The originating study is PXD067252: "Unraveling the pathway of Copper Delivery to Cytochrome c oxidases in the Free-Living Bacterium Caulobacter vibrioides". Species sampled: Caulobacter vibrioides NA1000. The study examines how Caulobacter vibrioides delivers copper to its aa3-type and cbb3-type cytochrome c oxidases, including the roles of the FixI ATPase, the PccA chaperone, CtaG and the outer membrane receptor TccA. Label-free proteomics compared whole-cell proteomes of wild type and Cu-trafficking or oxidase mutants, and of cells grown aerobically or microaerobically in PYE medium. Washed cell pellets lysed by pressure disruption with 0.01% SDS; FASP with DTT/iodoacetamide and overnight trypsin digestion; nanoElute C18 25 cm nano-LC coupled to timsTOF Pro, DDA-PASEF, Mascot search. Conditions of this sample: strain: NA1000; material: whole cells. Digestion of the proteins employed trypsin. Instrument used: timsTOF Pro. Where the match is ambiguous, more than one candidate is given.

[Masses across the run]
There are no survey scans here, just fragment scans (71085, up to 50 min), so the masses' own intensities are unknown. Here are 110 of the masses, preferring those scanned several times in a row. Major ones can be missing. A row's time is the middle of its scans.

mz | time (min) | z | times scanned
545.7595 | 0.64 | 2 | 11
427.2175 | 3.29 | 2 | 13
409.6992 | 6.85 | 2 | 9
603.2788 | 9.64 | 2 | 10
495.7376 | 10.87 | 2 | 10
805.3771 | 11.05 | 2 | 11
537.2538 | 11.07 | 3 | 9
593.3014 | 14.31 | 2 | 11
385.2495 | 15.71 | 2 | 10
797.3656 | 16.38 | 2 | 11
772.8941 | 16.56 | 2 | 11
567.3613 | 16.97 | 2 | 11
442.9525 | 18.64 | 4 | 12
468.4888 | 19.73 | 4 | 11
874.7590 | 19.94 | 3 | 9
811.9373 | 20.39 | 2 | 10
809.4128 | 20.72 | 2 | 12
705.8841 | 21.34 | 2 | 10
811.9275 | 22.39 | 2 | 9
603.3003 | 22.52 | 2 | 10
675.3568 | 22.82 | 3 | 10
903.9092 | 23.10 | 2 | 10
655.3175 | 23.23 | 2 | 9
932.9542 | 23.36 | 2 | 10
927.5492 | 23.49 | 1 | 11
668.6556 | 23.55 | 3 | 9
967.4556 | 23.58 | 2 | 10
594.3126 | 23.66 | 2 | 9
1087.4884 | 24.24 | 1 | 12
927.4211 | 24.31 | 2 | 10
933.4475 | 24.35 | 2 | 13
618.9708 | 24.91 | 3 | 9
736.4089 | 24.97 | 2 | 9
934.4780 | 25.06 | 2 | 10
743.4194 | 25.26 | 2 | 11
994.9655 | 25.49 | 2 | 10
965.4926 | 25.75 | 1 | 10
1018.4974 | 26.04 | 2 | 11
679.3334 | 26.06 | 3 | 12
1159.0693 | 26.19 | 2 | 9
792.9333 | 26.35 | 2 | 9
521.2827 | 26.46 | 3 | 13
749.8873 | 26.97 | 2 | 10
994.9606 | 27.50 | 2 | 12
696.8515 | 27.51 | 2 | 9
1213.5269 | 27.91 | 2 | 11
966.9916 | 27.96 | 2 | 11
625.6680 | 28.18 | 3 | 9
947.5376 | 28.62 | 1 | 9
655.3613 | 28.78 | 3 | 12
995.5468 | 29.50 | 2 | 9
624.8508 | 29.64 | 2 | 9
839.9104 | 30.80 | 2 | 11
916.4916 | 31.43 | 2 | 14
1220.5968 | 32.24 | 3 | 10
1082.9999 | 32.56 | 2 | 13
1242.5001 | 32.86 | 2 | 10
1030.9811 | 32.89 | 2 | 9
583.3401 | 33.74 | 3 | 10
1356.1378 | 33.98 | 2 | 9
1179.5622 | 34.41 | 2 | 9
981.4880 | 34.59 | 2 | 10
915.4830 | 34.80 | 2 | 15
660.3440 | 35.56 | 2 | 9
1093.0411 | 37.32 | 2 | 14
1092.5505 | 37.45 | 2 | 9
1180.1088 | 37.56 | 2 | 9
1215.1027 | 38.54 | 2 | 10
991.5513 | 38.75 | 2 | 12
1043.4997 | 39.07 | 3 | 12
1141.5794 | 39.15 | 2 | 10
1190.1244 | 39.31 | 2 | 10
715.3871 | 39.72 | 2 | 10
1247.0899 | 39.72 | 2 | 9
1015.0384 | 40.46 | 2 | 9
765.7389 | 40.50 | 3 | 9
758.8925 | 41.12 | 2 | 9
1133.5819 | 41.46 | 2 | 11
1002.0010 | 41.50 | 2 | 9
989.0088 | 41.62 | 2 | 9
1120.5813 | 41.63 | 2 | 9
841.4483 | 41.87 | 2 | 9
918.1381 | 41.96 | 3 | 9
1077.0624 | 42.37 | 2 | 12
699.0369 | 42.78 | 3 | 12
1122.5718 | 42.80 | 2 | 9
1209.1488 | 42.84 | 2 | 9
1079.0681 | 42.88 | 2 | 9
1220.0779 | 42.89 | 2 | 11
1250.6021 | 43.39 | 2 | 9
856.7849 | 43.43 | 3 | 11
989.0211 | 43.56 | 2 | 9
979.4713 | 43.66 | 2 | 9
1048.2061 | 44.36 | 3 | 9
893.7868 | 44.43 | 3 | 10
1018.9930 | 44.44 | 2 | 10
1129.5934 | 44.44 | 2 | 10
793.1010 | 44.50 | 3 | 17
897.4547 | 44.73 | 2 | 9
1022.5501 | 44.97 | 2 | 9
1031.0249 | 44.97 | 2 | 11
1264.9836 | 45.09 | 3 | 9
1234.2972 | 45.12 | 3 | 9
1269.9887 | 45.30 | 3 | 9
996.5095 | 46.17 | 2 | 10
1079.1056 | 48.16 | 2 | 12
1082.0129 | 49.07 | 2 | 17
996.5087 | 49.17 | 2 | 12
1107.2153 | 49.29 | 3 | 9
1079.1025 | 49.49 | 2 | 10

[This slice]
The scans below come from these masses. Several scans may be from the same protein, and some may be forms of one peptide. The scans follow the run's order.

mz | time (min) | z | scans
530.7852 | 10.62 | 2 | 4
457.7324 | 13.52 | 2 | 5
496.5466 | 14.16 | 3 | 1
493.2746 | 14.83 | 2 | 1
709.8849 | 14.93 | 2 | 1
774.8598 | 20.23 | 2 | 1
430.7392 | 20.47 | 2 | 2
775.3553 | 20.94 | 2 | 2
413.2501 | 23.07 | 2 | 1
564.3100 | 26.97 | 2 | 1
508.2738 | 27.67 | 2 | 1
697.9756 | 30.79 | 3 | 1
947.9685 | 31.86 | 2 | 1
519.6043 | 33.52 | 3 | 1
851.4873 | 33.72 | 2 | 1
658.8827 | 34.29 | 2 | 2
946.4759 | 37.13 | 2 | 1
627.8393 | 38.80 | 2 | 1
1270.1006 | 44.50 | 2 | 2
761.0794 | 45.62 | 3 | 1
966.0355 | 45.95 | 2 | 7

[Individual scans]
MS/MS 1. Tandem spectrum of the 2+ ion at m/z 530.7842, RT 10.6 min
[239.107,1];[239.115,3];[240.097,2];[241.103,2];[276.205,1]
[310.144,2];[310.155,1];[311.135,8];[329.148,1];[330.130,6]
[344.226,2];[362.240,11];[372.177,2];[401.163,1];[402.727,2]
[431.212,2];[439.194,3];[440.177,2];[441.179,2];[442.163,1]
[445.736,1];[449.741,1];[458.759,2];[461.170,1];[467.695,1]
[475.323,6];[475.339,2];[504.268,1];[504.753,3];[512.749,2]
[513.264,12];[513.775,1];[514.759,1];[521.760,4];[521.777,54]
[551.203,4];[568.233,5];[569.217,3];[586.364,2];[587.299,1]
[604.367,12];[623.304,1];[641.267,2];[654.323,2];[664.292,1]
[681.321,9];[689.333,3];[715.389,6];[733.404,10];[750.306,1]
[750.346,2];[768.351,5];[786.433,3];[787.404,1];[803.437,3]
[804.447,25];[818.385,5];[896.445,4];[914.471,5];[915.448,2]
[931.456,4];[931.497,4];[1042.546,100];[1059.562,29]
Peptide: QQAEEISKK [99%]
Annotation: 239.115 = b2-H2O; 240.097 = b2-NH3; 310.155 = b3-H2O; 311.135 = b3-NH3; 329.148 = QAE internal; 330.130 = AEE internal; 344.226 = y3-H2O; 362.240 = y3; 372.177 = EEI internal; 402.727 = y7 2+; 439.194 = b4-H2O; 440.177 = b4-NH3; 475.323 = y4; 521.777 = parent-H2O 2+; 568.233 = b5-H2O; 569.217 = b5-NH3; 604.367 = y5; 681.321 = b6-H2O; 733.404 = y6; 768.351 = b7-H2O; 786.433 = y7-H2O; 804.447 = y7; 896.445 = b8-H2O

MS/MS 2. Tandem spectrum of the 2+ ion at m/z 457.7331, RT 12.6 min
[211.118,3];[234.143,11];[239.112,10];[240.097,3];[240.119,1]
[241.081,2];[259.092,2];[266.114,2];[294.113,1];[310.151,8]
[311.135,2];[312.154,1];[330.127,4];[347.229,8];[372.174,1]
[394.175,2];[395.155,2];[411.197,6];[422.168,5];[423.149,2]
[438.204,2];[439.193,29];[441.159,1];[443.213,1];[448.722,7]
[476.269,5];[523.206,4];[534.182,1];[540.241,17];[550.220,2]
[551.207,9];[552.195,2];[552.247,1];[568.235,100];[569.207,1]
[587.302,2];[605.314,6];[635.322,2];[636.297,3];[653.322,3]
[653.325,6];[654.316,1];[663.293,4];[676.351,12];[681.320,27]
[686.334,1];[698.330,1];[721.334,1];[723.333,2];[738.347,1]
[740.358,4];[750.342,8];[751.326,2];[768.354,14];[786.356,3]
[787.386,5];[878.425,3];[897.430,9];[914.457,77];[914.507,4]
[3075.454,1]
Peptide: no confident match

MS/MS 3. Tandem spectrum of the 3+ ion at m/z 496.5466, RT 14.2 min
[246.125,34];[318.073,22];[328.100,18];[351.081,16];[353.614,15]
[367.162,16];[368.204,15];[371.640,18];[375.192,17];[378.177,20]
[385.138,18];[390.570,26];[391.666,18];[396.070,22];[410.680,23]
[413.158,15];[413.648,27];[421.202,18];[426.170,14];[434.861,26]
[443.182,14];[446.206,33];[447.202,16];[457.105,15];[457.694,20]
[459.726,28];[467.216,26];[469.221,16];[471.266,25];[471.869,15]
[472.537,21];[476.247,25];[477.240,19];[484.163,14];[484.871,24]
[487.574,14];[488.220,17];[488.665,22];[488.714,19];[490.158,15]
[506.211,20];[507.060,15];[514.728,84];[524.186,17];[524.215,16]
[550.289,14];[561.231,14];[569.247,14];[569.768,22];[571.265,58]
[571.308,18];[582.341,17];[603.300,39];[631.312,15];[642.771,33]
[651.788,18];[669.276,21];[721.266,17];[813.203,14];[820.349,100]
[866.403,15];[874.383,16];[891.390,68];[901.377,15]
Peptide: GEC[+57.0215]IHAGC[+57.0215]QHYR [90%]
Annotation: 410.680 = y6 2+; 506.211 = y8-NH3 2+; 514.728 = y8 2+; 571.265 = y9 2+; 603.300 = y4; 642.771 = y10-NH3 2+; 820.349 = y6; 891.390 = y7

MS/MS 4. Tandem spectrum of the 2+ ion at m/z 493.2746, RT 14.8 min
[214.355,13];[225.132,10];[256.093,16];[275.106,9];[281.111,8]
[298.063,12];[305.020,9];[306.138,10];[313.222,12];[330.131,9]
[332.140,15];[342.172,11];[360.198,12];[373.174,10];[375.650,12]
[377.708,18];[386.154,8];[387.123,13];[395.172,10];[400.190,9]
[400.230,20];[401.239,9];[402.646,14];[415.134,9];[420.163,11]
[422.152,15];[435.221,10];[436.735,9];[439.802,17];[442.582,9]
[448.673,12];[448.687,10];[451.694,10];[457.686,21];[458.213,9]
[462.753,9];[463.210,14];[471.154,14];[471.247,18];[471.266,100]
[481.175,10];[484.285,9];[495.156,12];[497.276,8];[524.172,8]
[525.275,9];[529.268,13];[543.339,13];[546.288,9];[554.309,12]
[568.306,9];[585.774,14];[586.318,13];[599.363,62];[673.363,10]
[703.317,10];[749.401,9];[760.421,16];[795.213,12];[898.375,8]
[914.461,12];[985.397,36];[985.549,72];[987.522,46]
Peptide: ASDLKAPGAR [90%]
Annotation: 256.093 = b3-H2O; 313.222 = LKA internal; 400.230 = y4; 471.266 = y5; 497.276 = b5-H2O; 568.306 = b6-H2O; 586.318 = b6; 599.363 = y6

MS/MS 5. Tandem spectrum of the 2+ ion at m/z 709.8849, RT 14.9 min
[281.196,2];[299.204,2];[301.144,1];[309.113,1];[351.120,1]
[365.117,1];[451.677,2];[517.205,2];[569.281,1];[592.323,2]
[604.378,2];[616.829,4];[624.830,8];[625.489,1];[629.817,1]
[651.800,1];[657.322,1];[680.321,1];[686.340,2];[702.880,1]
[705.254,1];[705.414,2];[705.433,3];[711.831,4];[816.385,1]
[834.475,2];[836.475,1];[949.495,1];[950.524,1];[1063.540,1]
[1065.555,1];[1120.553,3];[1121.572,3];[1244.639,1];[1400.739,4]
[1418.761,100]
Peptide: GLKGDNETTSLKR [90%]
Annotation: 281.196 = b3-H2O; 299.204 = b3; 604.378 = y5; 624.830 = y11 2+; 705.433 = y6; 834.475 = y7; 1063.540 = y9; 1120.553 = y10; 1244.639 = b12; 1418.761 = parent

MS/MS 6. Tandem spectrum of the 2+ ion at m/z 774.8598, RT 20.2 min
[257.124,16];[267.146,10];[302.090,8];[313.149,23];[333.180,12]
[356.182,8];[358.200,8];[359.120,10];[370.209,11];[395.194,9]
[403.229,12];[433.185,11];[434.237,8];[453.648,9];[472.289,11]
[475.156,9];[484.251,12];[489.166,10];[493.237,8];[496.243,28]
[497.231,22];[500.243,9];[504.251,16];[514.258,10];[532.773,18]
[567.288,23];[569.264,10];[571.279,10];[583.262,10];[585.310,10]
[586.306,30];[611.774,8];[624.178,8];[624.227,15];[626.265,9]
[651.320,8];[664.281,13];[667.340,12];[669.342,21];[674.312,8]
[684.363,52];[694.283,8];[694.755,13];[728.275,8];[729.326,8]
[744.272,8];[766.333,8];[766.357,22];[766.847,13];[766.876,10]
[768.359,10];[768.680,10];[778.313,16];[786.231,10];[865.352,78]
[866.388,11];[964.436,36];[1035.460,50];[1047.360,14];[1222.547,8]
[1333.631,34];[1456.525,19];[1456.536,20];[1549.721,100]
Peptide: TNLGQAVSNC[+57.0215]GNGTR [99%]
Annotation: 257.124 = GQA internal; 370.209 = LGQA internal; 433.185 = y8 2+; 496.243 = b5-H2O; 497.231 = b5-NH3; 504.251 = y5; 514.258 = b5; 567.288 = b6-H2O; 585.310 = b6; 664.281 = y6; 667.340 = b7-NH3; 684.363 = b7; 766.357 = parent-NH3 2+; 778.313 = y7; 865.352 = y8; 964.436 = y9; 1035.460 = y10; 1333.631 = y13

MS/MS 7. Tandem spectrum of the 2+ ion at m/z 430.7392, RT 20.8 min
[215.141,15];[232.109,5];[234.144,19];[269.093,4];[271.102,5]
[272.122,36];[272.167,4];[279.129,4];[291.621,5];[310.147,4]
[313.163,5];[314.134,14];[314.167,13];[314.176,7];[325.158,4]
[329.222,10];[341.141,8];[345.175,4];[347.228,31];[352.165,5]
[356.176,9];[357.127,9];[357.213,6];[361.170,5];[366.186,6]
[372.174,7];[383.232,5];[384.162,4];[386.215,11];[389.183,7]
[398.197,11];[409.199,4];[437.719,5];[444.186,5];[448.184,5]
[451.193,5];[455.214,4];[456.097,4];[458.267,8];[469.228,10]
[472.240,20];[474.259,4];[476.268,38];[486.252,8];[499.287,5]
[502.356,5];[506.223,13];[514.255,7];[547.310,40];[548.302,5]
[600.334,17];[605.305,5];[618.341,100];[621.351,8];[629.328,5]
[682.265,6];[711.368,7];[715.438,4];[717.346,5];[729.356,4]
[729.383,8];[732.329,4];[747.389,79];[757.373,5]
Peptide: LEAAELSK [99%]
Annotation: 215.141 = a2; 234.144 = y2; 272.122 = EAA internal; 314.167 = b3; 329.222 = y3-H2O; 347.228 = y3; 458.267 = y4-H2O; 476.268 = y4; 486.252 = a5; 514.255 = b5; 547.310 = y5; 600.334 = y6-H2O; 618.341 = y6; 729.383 = y7-H2O; 747.389 = y7

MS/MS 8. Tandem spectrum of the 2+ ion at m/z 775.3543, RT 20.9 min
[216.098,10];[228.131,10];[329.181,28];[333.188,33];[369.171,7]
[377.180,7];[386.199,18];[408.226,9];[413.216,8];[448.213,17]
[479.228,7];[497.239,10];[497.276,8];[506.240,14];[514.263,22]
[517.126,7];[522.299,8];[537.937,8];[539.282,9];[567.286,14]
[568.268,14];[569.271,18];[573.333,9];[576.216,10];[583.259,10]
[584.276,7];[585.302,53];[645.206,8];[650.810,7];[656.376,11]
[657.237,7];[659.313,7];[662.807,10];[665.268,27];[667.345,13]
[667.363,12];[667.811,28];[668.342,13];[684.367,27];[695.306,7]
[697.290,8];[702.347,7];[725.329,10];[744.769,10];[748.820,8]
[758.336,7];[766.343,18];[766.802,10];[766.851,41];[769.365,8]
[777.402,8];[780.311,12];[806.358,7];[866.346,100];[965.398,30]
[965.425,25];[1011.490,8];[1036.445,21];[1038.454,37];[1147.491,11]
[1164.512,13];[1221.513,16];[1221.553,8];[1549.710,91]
Against scan 6, this peptide measures about 0.99 Da heavier. Recurring here: scan 6's b5, b6 and b7. Moved by the same mass: that scan's y6 to 665.268, y8 to 866.346, y10 to 1036.445.
Peptide: TNLGQAVSNC[+57.0215]GN[+0.9840]GTR [98%]
Annotation: 216.098 = b2; 329.181 = b3; 333.188 = y3; 369.171 = b4-NH3; 386.199 = b4; 413.216 = NLGQ internal; 448.213 = y4; 497.239 = b5-NH3; 514.263 = b5; 567.286 = b6-H2O; 568.268 = b6-NH3; 585.302 = b6; 656.376 = a7; 665.268 = y6; 667.345 = b7-NH3; 667.811 = y13 2+; 684.367 = b7; 766.343 = parent-H2O 2+; 766.851 = parent-NH3 2+; 866.346 = y8; 965.398 = y9; 1036.445 = y10; 1147.491 = y11-NH3; 1164.512 = y11; 1221.513 = y12; 1549.710 = parent

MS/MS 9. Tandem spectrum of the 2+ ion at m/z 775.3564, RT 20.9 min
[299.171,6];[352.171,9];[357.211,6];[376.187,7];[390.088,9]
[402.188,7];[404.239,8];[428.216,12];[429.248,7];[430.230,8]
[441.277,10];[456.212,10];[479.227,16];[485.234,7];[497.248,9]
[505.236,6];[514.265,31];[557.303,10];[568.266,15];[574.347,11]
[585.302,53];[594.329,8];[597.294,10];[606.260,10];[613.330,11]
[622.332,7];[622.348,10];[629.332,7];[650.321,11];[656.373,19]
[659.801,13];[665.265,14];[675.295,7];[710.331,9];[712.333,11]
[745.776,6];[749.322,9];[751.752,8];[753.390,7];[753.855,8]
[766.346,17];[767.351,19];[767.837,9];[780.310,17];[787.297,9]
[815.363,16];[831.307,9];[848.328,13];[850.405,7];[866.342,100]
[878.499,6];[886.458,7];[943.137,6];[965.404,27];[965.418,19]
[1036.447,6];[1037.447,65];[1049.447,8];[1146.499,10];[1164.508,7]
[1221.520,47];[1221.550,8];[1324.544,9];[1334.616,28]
The same precursor as scan 8 and at about the same time. Recurring here: that scan's b5, b6, y6, y8, y9, y10, y11 and y12.
Peptide: TNLGQAVSNC[+57.0215]GN[+0.9840]GTR [90%]
Annotation: 299.171 = LGQ internal; 505.236 = y5; 514.265 = b5; 557.303 = a6; 568.266 = b6-NH3; 585.302 = b6; 665.265 = y6; 753.390 = b8-H2O; 766.346 = parent-H2O 2+; 848.328 = y8-H2O; 866.342 = y8; 965.404 = y9; 1036.447 = y10; 1146.499 = y11-H2O; 1164.508 = y11; 1221.520 = y12; 1334.616 = y13

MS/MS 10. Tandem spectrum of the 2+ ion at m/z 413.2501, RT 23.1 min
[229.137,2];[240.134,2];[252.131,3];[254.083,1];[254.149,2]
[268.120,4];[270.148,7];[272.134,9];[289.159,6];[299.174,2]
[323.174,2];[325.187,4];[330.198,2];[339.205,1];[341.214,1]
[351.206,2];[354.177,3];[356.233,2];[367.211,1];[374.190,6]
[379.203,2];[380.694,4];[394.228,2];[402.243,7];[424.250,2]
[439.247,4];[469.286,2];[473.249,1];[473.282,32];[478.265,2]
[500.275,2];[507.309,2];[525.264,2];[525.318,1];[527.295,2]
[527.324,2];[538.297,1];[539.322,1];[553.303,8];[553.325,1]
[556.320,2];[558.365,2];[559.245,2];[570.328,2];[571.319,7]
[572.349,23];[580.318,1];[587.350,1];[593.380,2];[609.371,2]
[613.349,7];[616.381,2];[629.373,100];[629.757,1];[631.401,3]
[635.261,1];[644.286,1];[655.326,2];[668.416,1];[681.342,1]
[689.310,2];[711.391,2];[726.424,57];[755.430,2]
Peptide: VPGVAINR [99%]
Annotation: 254.149 = b3; 272.134 = y2-NH3; 289.159 = y2; 325.187 = PGVA internal; 341.214 = GVAI internal; 402.243 = y3; 424.250 = b5; 473.282 = y4; 572.349 = y5; 629.373 = y6; 726.424 = y7

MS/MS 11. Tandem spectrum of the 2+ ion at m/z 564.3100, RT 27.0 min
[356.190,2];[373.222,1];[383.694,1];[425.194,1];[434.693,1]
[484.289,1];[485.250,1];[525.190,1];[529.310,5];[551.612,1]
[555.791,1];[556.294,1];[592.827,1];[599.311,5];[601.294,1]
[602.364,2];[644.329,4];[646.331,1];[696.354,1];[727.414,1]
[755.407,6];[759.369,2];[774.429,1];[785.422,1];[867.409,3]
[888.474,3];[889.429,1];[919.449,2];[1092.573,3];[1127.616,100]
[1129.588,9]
Peptide: VLRDDGVPTR [85%]
Annotation: 356.190 = y3-NH3; 373.222 = y3; 484.289 = b4; 529.310 = y5; 555.791 = parent-NH3 2+; 556.294 = parent-NH3 2+ iso1; 599.311 = b5; 644.329 = y6; 727.414 = a7; 755.407 = b7; 759.369 = y7; 1127.616 = parent

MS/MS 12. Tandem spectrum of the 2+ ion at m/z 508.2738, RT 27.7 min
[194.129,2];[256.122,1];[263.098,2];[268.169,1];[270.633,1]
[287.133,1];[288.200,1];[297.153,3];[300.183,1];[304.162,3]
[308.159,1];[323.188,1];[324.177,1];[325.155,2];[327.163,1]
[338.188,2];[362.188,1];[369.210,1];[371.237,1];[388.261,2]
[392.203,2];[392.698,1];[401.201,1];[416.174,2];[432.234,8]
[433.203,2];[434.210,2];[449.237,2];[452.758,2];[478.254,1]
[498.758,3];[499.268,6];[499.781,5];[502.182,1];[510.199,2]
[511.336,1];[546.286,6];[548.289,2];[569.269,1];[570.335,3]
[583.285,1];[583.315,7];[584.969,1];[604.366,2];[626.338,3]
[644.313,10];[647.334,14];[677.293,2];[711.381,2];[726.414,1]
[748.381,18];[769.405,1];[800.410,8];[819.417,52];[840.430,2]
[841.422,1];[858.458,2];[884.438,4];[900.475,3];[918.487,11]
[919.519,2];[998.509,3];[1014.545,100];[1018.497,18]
Peptide: PVATTIEER [99%]
Annotation: 287.133 = y2-NH3; 304.162 = y2; 369.210 = b4; 416.174 = y3-NH3; 433.203 = y3; 499.268 = parent-H2O 2+; 546.286 = y4; 647.334 = y5; 748.381 = y6; 819.417 = y7; 841.422 = b8; 900.475 = y8-H2O; 918.487 = y8

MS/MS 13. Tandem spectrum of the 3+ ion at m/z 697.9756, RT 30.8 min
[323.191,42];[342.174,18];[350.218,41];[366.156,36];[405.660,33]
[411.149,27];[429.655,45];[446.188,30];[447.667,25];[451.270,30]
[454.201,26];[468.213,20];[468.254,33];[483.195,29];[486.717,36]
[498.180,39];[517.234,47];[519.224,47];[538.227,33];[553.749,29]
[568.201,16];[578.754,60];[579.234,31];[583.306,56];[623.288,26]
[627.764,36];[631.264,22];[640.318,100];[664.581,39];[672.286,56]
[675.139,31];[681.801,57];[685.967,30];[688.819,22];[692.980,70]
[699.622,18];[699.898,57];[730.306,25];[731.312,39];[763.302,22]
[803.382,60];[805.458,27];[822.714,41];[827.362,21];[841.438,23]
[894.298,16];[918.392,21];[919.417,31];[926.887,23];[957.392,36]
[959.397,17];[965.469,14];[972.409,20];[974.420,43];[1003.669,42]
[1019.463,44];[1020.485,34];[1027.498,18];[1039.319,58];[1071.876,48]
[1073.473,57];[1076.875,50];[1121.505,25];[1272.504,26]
Peptide: RDENNTNQTTDYGFNFR [90%]
Annotation: 446.188 = QTTD internal; 486.717 = b8 2+; 578.754 = b10-H2O 2+; 579.234 = b10-NH3 2+; 583.306 = y4; 623.288 = y5-NH3; 640.318 = y5; 681.801 = y11 2+; 730.306 = b6; 803.382 = y6; 959.397 = b16 2+; 972.409 = b8; 1019.463 = y8; 1073.473 = b9; 1272.504 = b11-NH3

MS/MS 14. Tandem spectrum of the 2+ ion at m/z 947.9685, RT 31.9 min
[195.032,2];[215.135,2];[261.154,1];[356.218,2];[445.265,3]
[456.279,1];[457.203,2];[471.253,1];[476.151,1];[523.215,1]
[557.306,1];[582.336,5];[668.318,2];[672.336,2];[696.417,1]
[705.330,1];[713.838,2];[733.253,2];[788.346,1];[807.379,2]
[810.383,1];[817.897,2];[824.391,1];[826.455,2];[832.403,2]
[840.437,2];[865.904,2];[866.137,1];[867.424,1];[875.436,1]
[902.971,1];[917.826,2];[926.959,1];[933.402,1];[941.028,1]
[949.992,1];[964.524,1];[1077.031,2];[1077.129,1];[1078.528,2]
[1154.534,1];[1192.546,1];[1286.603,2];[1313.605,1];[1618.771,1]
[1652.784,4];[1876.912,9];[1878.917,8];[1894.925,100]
Peptide: ELLNNSC[+57.0215]THMLHLAGGK [90%]
Annotation: 215.135 = a2; 261.154 = y3; 356.218 = b3; 582.336 = y6; 817.897 = b14 2+; 826.455 = y8; 865.904 = b16-H2O 2+; 1313.605 = b11; 1652.784 = y15; 1894.925 = parent

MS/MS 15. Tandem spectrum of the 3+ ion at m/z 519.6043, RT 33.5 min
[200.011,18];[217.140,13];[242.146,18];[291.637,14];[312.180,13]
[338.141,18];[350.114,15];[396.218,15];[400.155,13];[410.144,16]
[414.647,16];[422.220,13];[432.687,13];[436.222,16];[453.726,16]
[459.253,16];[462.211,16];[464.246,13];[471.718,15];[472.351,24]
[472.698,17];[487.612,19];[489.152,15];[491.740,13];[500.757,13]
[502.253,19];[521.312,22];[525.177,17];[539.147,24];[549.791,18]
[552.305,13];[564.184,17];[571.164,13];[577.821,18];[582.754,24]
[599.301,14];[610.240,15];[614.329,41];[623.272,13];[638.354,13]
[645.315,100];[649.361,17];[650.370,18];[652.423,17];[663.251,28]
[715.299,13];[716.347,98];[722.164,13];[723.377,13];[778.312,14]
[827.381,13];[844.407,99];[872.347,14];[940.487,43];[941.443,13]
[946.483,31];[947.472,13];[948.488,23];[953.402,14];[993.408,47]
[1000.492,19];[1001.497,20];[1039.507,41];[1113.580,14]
Peptide: MIAGALGVQAGEFHR [99%]
Annotation: 217.140 = a2; 312.180 = y2; 459.253 = y3; 491.740 = y9-H2O 2+; 500.757 = y9 2+; 614.329 = b7; 645.315 = y5; 716.347 = y6; 827.381 = y7-NH3; 844.407 = y7; 1000.492 = y9; 1001.497 = y9 iso1; 1113.580 = y10

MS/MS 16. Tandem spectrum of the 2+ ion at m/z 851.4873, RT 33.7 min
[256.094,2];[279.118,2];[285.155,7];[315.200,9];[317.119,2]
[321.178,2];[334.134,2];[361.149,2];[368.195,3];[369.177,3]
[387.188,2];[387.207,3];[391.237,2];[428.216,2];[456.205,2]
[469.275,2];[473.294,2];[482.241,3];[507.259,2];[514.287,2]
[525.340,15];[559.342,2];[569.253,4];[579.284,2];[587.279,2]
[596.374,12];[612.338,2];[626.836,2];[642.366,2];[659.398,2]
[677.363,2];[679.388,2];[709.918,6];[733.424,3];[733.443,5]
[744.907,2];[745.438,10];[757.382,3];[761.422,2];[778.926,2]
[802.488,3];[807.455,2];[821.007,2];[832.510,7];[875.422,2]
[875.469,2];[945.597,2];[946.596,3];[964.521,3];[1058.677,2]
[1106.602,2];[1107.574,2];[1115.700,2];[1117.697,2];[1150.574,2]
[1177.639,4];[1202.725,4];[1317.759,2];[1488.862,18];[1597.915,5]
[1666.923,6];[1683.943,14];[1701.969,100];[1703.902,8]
Peptide: NVATNSGLIVHAPLPAK [99%]
Annotation: 285.155 = b3; 315.200 = y3; 368.195 = b4-H2O; 369.177 = b4-NH3; 473.294 = y9 2+; 482.241 = b5-H2O; 525.340 = y5; 587.279 = b6; 596.374 = y6; 733.443 = y7; 757.382 = b8; 832.510 = y8; 945.597 = y9; 946.596 = y9 iso1; 1058.677 = y10; 1106.602 = b11; 1115.700 = y11; 1177.639 = b12; 1202.725 = y12; 1488.862 = y15; 1701.969 = parent

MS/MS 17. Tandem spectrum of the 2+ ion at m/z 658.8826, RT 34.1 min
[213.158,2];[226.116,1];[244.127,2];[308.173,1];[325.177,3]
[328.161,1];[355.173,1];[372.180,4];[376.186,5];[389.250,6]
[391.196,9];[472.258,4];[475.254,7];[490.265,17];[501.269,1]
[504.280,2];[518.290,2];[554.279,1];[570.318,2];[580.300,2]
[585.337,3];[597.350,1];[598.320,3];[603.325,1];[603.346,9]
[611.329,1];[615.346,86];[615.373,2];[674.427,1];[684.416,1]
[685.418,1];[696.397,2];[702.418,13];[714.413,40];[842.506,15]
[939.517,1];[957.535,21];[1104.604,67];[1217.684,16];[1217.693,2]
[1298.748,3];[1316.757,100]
Peptide: VIFDKVPETLR [99%]
Annotation: 213.158 = b2; 244.127 = DK internal; 308.173 = y5 2+; 376.186 = IFD internal; 389.250 = y3; 391.196 = FDK internal; 475.254 = b4; 490.265 = FDKV internal; 501.269 = y4-NH3; 504.280 = IFDK internal; 518.290 = y4; 585.337 = b5-H2O; 598.320 = y5-NH3; 603.346 = b5; 615.346 = y5; 674.427 = a6; 684.416 = b6-H2O; 696.397 = y6-H2O; 702.418 = b6; 714.413 = y6; 842.506 = y7; 939.517 = y8-H2O; 957.535 = y8; 1104.604 = y9; 1217.693 = y10; 1316.757 = parent

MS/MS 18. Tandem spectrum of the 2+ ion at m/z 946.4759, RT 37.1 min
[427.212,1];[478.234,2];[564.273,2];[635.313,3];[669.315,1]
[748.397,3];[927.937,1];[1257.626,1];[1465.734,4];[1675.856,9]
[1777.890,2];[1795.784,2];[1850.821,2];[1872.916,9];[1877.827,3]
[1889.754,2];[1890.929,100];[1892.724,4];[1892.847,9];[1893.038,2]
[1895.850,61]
Peptide: DTPIHAIQIDDSQPWR [90%]
Annotation: 427.212 = b4; 564.273 = b5; 635.313 = b6; 748.397 = b7; 1257.626 = y10; 1465.734 = y12; 1675.856 = y14

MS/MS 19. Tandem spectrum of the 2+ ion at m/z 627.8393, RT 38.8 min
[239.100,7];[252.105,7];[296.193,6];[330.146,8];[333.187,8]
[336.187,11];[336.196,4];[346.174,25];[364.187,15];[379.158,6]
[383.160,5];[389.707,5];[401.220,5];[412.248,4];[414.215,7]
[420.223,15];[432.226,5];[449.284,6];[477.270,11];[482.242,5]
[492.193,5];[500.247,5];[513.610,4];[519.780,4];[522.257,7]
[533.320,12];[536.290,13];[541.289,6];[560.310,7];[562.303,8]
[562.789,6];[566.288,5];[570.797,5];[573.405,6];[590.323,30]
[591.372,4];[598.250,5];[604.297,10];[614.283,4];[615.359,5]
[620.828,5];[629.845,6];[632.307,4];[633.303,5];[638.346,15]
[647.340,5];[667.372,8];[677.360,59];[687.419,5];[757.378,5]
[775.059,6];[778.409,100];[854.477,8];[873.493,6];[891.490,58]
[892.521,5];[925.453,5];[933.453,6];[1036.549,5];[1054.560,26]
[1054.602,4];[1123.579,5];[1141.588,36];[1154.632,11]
Peptide: LSYLTSGLSWK [99%]
Annotation: 333.187 = y2; 336.196 = a3; 346.174 = b3-H2O; 364.187 = b3; 389.707 = y7 2+; 420.223 = y3; 477.270 = b4; 560.310 = b5-H2O; 562.789 = y10-NH3 2+; 590.323 = y5; 647.340 = b6-H2O; 677.360 = y6; 778.409 = y7; 891.490 = y8; 1036.549 = y9-H2O; 1054.560 = y9; 1123.579 = y10-H2O; 1141.588 = y10

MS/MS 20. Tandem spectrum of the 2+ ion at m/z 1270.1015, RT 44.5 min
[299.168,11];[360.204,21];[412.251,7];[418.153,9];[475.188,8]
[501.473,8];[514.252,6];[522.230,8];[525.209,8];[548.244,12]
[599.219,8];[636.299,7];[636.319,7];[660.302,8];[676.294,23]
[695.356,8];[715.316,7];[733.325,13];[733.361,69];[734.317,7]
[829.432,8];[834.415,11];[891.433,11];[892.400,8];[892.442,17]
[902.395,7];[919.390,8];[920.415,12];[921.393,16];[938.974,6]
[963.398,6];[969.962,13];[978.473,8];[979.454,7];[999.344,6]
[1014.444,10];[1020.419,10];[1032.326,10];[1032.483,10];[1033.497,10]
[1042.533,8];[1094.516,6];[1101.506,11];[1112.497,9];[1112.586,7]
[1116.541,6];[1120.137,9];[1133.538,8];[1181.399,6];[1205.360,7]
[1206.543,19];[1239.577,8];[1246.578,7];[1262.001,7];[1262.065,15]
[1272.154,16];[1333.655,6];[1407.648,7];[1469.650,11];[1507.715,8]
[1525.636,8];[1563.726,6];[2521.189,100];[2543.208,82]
Peptide: STMDLQGWITLSNNSGTPFENAR [99%]
Annotation: 360.204 = y3; 548.244 = b5; 636.319 = y5; 676.294 = b6; 715.316 = b7-H2O; 733.325 = b7; 733.361 = y6; 834.415 = y7; 891.433 = y8; 919.390 = b8; 978.473 = y9; 1032.483 = b9; 1133.538 = b10; 1206.543 = y11; 1333.655 = b12; 1507.715 = y14

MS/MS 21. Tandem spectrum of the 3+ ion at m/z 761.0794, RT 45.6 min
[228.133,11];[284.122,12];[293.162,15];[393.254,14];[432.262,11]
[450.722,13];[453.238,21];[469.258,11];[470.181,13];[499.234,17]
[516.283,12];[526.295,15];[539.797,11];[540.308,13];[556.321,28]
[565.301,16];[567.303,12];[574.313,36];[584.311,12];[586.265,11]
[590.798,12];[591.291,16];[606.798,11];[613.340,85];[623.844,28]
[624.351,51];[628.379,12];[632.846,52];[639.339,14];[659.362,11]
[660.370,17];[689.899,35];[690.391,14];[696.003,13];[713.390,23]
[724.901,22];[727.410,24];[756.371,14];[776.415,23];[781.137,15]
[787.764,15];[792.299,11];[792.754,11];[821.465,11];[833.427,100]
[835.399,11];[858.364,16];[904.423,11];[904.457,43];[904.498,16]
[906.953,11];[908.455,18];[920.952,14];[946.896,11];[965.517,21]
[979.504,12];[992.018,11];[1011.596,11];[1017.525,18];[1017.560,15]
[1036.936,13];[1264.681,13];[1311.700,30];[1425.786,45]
Peptide: IRPSGDEPLLSVLAGYGPLGGGR [90%]
Annotation: 228.133 = LGG internal; 539.797 = b10 2+; 556.321 = y6; 574.313 = b11-H2O 2+; 613.340 = y7; 623.844 = b12-H2O 2+; 632.846 = b12 2+; 724.901 = b14 2+; 776.415 = y8; 833.427 = y9; 835.399 = b8-NH3; 904.457 = y10; 965.517 = b9; 1017.560 = y11; 1264.681 = b12

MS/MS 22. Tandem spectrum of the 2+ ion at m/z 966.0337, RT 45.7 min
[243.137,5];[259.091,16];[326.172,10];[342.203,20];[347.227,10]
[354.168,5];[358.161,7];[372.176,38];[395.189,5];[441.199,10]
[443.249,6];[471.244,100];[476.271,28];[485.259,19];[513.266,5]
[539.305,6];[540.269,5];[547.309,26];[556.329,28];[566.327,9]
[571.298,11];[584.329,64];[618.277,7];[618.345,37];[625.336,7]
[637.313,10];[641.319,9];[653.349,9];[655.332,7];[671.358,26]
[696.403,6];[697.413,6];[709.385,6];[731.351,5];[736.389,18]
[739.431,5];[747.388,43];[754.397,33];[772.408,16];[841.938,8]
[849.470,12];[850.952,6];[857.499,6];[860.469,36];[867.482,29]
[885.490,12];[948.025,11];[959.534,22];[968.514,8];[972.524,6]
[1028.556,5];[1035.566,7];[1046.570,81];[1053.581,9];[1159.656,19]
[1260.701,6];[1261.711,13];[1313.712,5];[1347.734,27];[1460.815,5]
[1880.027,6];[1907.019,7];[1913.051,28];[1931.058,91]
Against scan 7, this peptide measures about 1070.59 Da heavier. The peaks in common include scan 7's y3, y4, y5, y6 and y7.
Peptide: LVEELSTLSVLEAAELSK [99%]
Annotation: 259.091 = EE internal; 342.203 = b3; 347.227 = y3; 354.168 = EEL-H2O internal; 358.161 = VEE internal; 372.176 = EEL internal; 443.249 = a4; 471.244 = b4; 476.271 = y4; 547.309 = y5; 556.329 = a5; 584.329 = b5; 618.345 = y6; 653.349 = b6-H2O; 671.358 = b6; 747.388 = y7; 754.397 = b7-H2O; 772.408 = b7; 850.952 = y16-H2O 2+; 857.499 = a8; 860.469 = y8; 867.482 = b8-H2O; 885.490 = b8; 959.534 = y9; 972.524 = b9; 1028.556 = y10-H2O; 1046.570 = y10; 1053.581 = b10-H2O; 1159.656 = y11; 1260.701 = y12; 1313.712 = b12; 1347.734 = y13; 1460.815 = y14; 1931.058 = parent

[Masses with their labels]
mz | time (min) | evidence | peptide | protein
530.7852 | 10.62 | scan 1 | QQAEEISKK | rplL
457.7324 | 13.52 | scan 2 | unassigned | -
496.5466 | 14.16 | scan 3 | GEC[+57.0215]IHAGC[+57.0215]QHYR | ATP-dependent helicase, dinG family (A0A0H3C881)
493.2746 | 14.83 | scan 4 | ASDLKAPGAR | WbqC-like family protein (A0A0H3CBX5)
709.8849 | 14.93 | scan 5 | GLKGDNETTSLKR | ATP-dependent helicase, dinG family (A0A0H3C881)
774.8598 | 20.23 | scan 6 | TNLGQAVSNC[+57.0215]GNGTR | TonB-dependent receptor (A0A0H3CBQ7)
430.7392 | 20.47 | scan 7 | LEAAELSK | rplL
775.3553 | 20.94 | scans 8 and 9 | TNLGQAVSNC[+57.0215]GN[+0.9840]GTR | TonB-dependent receptor (A0A0H3CBQ7)
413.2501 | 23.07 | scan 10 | VPGVAINR | TonB-dependent receptor (A0A0H3CBQ7)
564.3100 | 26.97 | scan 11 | VLRDDGVPTR | DUF4139 domain-containing protein (A0A0H3C8L8)
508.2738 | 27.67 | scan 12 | PVATTIEER | ABC transporter ATP-binding protein (A0A0H3C913)
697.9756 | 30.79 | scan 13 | RDENNTNQTTDYGFNFR | TonB-dependent receptor (A0A0H3CBQ7)
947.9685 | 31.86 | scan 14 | ELLNNSC[+57.0215]THMLHLAGGK | ABC transporter ATP-binding protein (A0A0H3C913)
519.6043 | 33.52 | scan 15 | MIAGALGVQAGEFHR | ABC transporter ATP-binding protein (A0A0H3C913)
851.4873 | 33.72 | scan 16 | NVATNSGLIVHAPLPAK | TonB-dependent receptor (A0A0H3C632)
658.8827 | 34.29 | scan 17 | VIFDKVPETLR | DUF4139 domain-containing protein (A0A0H3C8L8)
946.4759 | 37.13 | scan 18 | DTPIHAIQIDDSQPWR | WbqC-like family protein (A0A0H3CBX5)
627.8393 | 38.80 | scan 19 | LSYLTSGLSWK | DUF4139 domain-containing protein (A0A0H3C8L8)
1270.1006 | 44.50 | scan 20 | STMDLQGWITLSNNSGTPFENAR | DUF4139 domain-containing protein (A0A0H3C8L8)
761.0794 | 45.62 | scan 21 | IRPSGDEPLLSVLAGYGPLGGGR | TonB-dependent receptor (A0A0H3C632)
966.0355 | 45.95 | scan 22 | LVEELSTLSVLEAAELSK | rplL

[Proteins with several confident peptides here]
- Scans 1, 7 and 22: 3 peptides of Large ribosomal subunit protein bL12 (rplL, B8GZW2). These scans cover residues 7-24 and 108-116 of its 127 residues.
- Scans 3 and 5: 2 peptides of ATP-dependent helicase, dinG family (CCNA_02118, A0A0H3C881). These scans cover residues 166-177 and 215-227 of its 727 residues.
- Scans 4 and 18: 2 peptides of WbqC-like family protein (CCNA_02951, A0A0H3CBX5). These scans cover residues 71-86 and 146-155 of its 235 residues.
- Scans 6, 8, 9, 10 and 13: 3 peptides of TonB-dependent receptor (CCNA_02895, A0A0H3CBQ7). These scans cover residues 99-106, 257-271 and 389-405 of its 1073 residues.
- Scans 11, 17, 19 and 20: 4 peptides of DUF4139 domain-containing protein (CCNA_01090, A0A0H3C8L8). These scans cover residues 136-156, 177-187 and 199-221 of its 456 residues.
- Scans 12, 14 and 15: 3 peptides of ABC transporter ATP-binding protein (CCNA_01769, A0A0H3C913). These scans cover residues 203-219, 284-292 and 355-369 of its 621 residues.
- Scans 16 and 21: 2 peptides of TonB-dependent receptor (CCNA_00700, A0A0H3C632). These scans cover residues 113-135 and 230-246 of its 641 residues.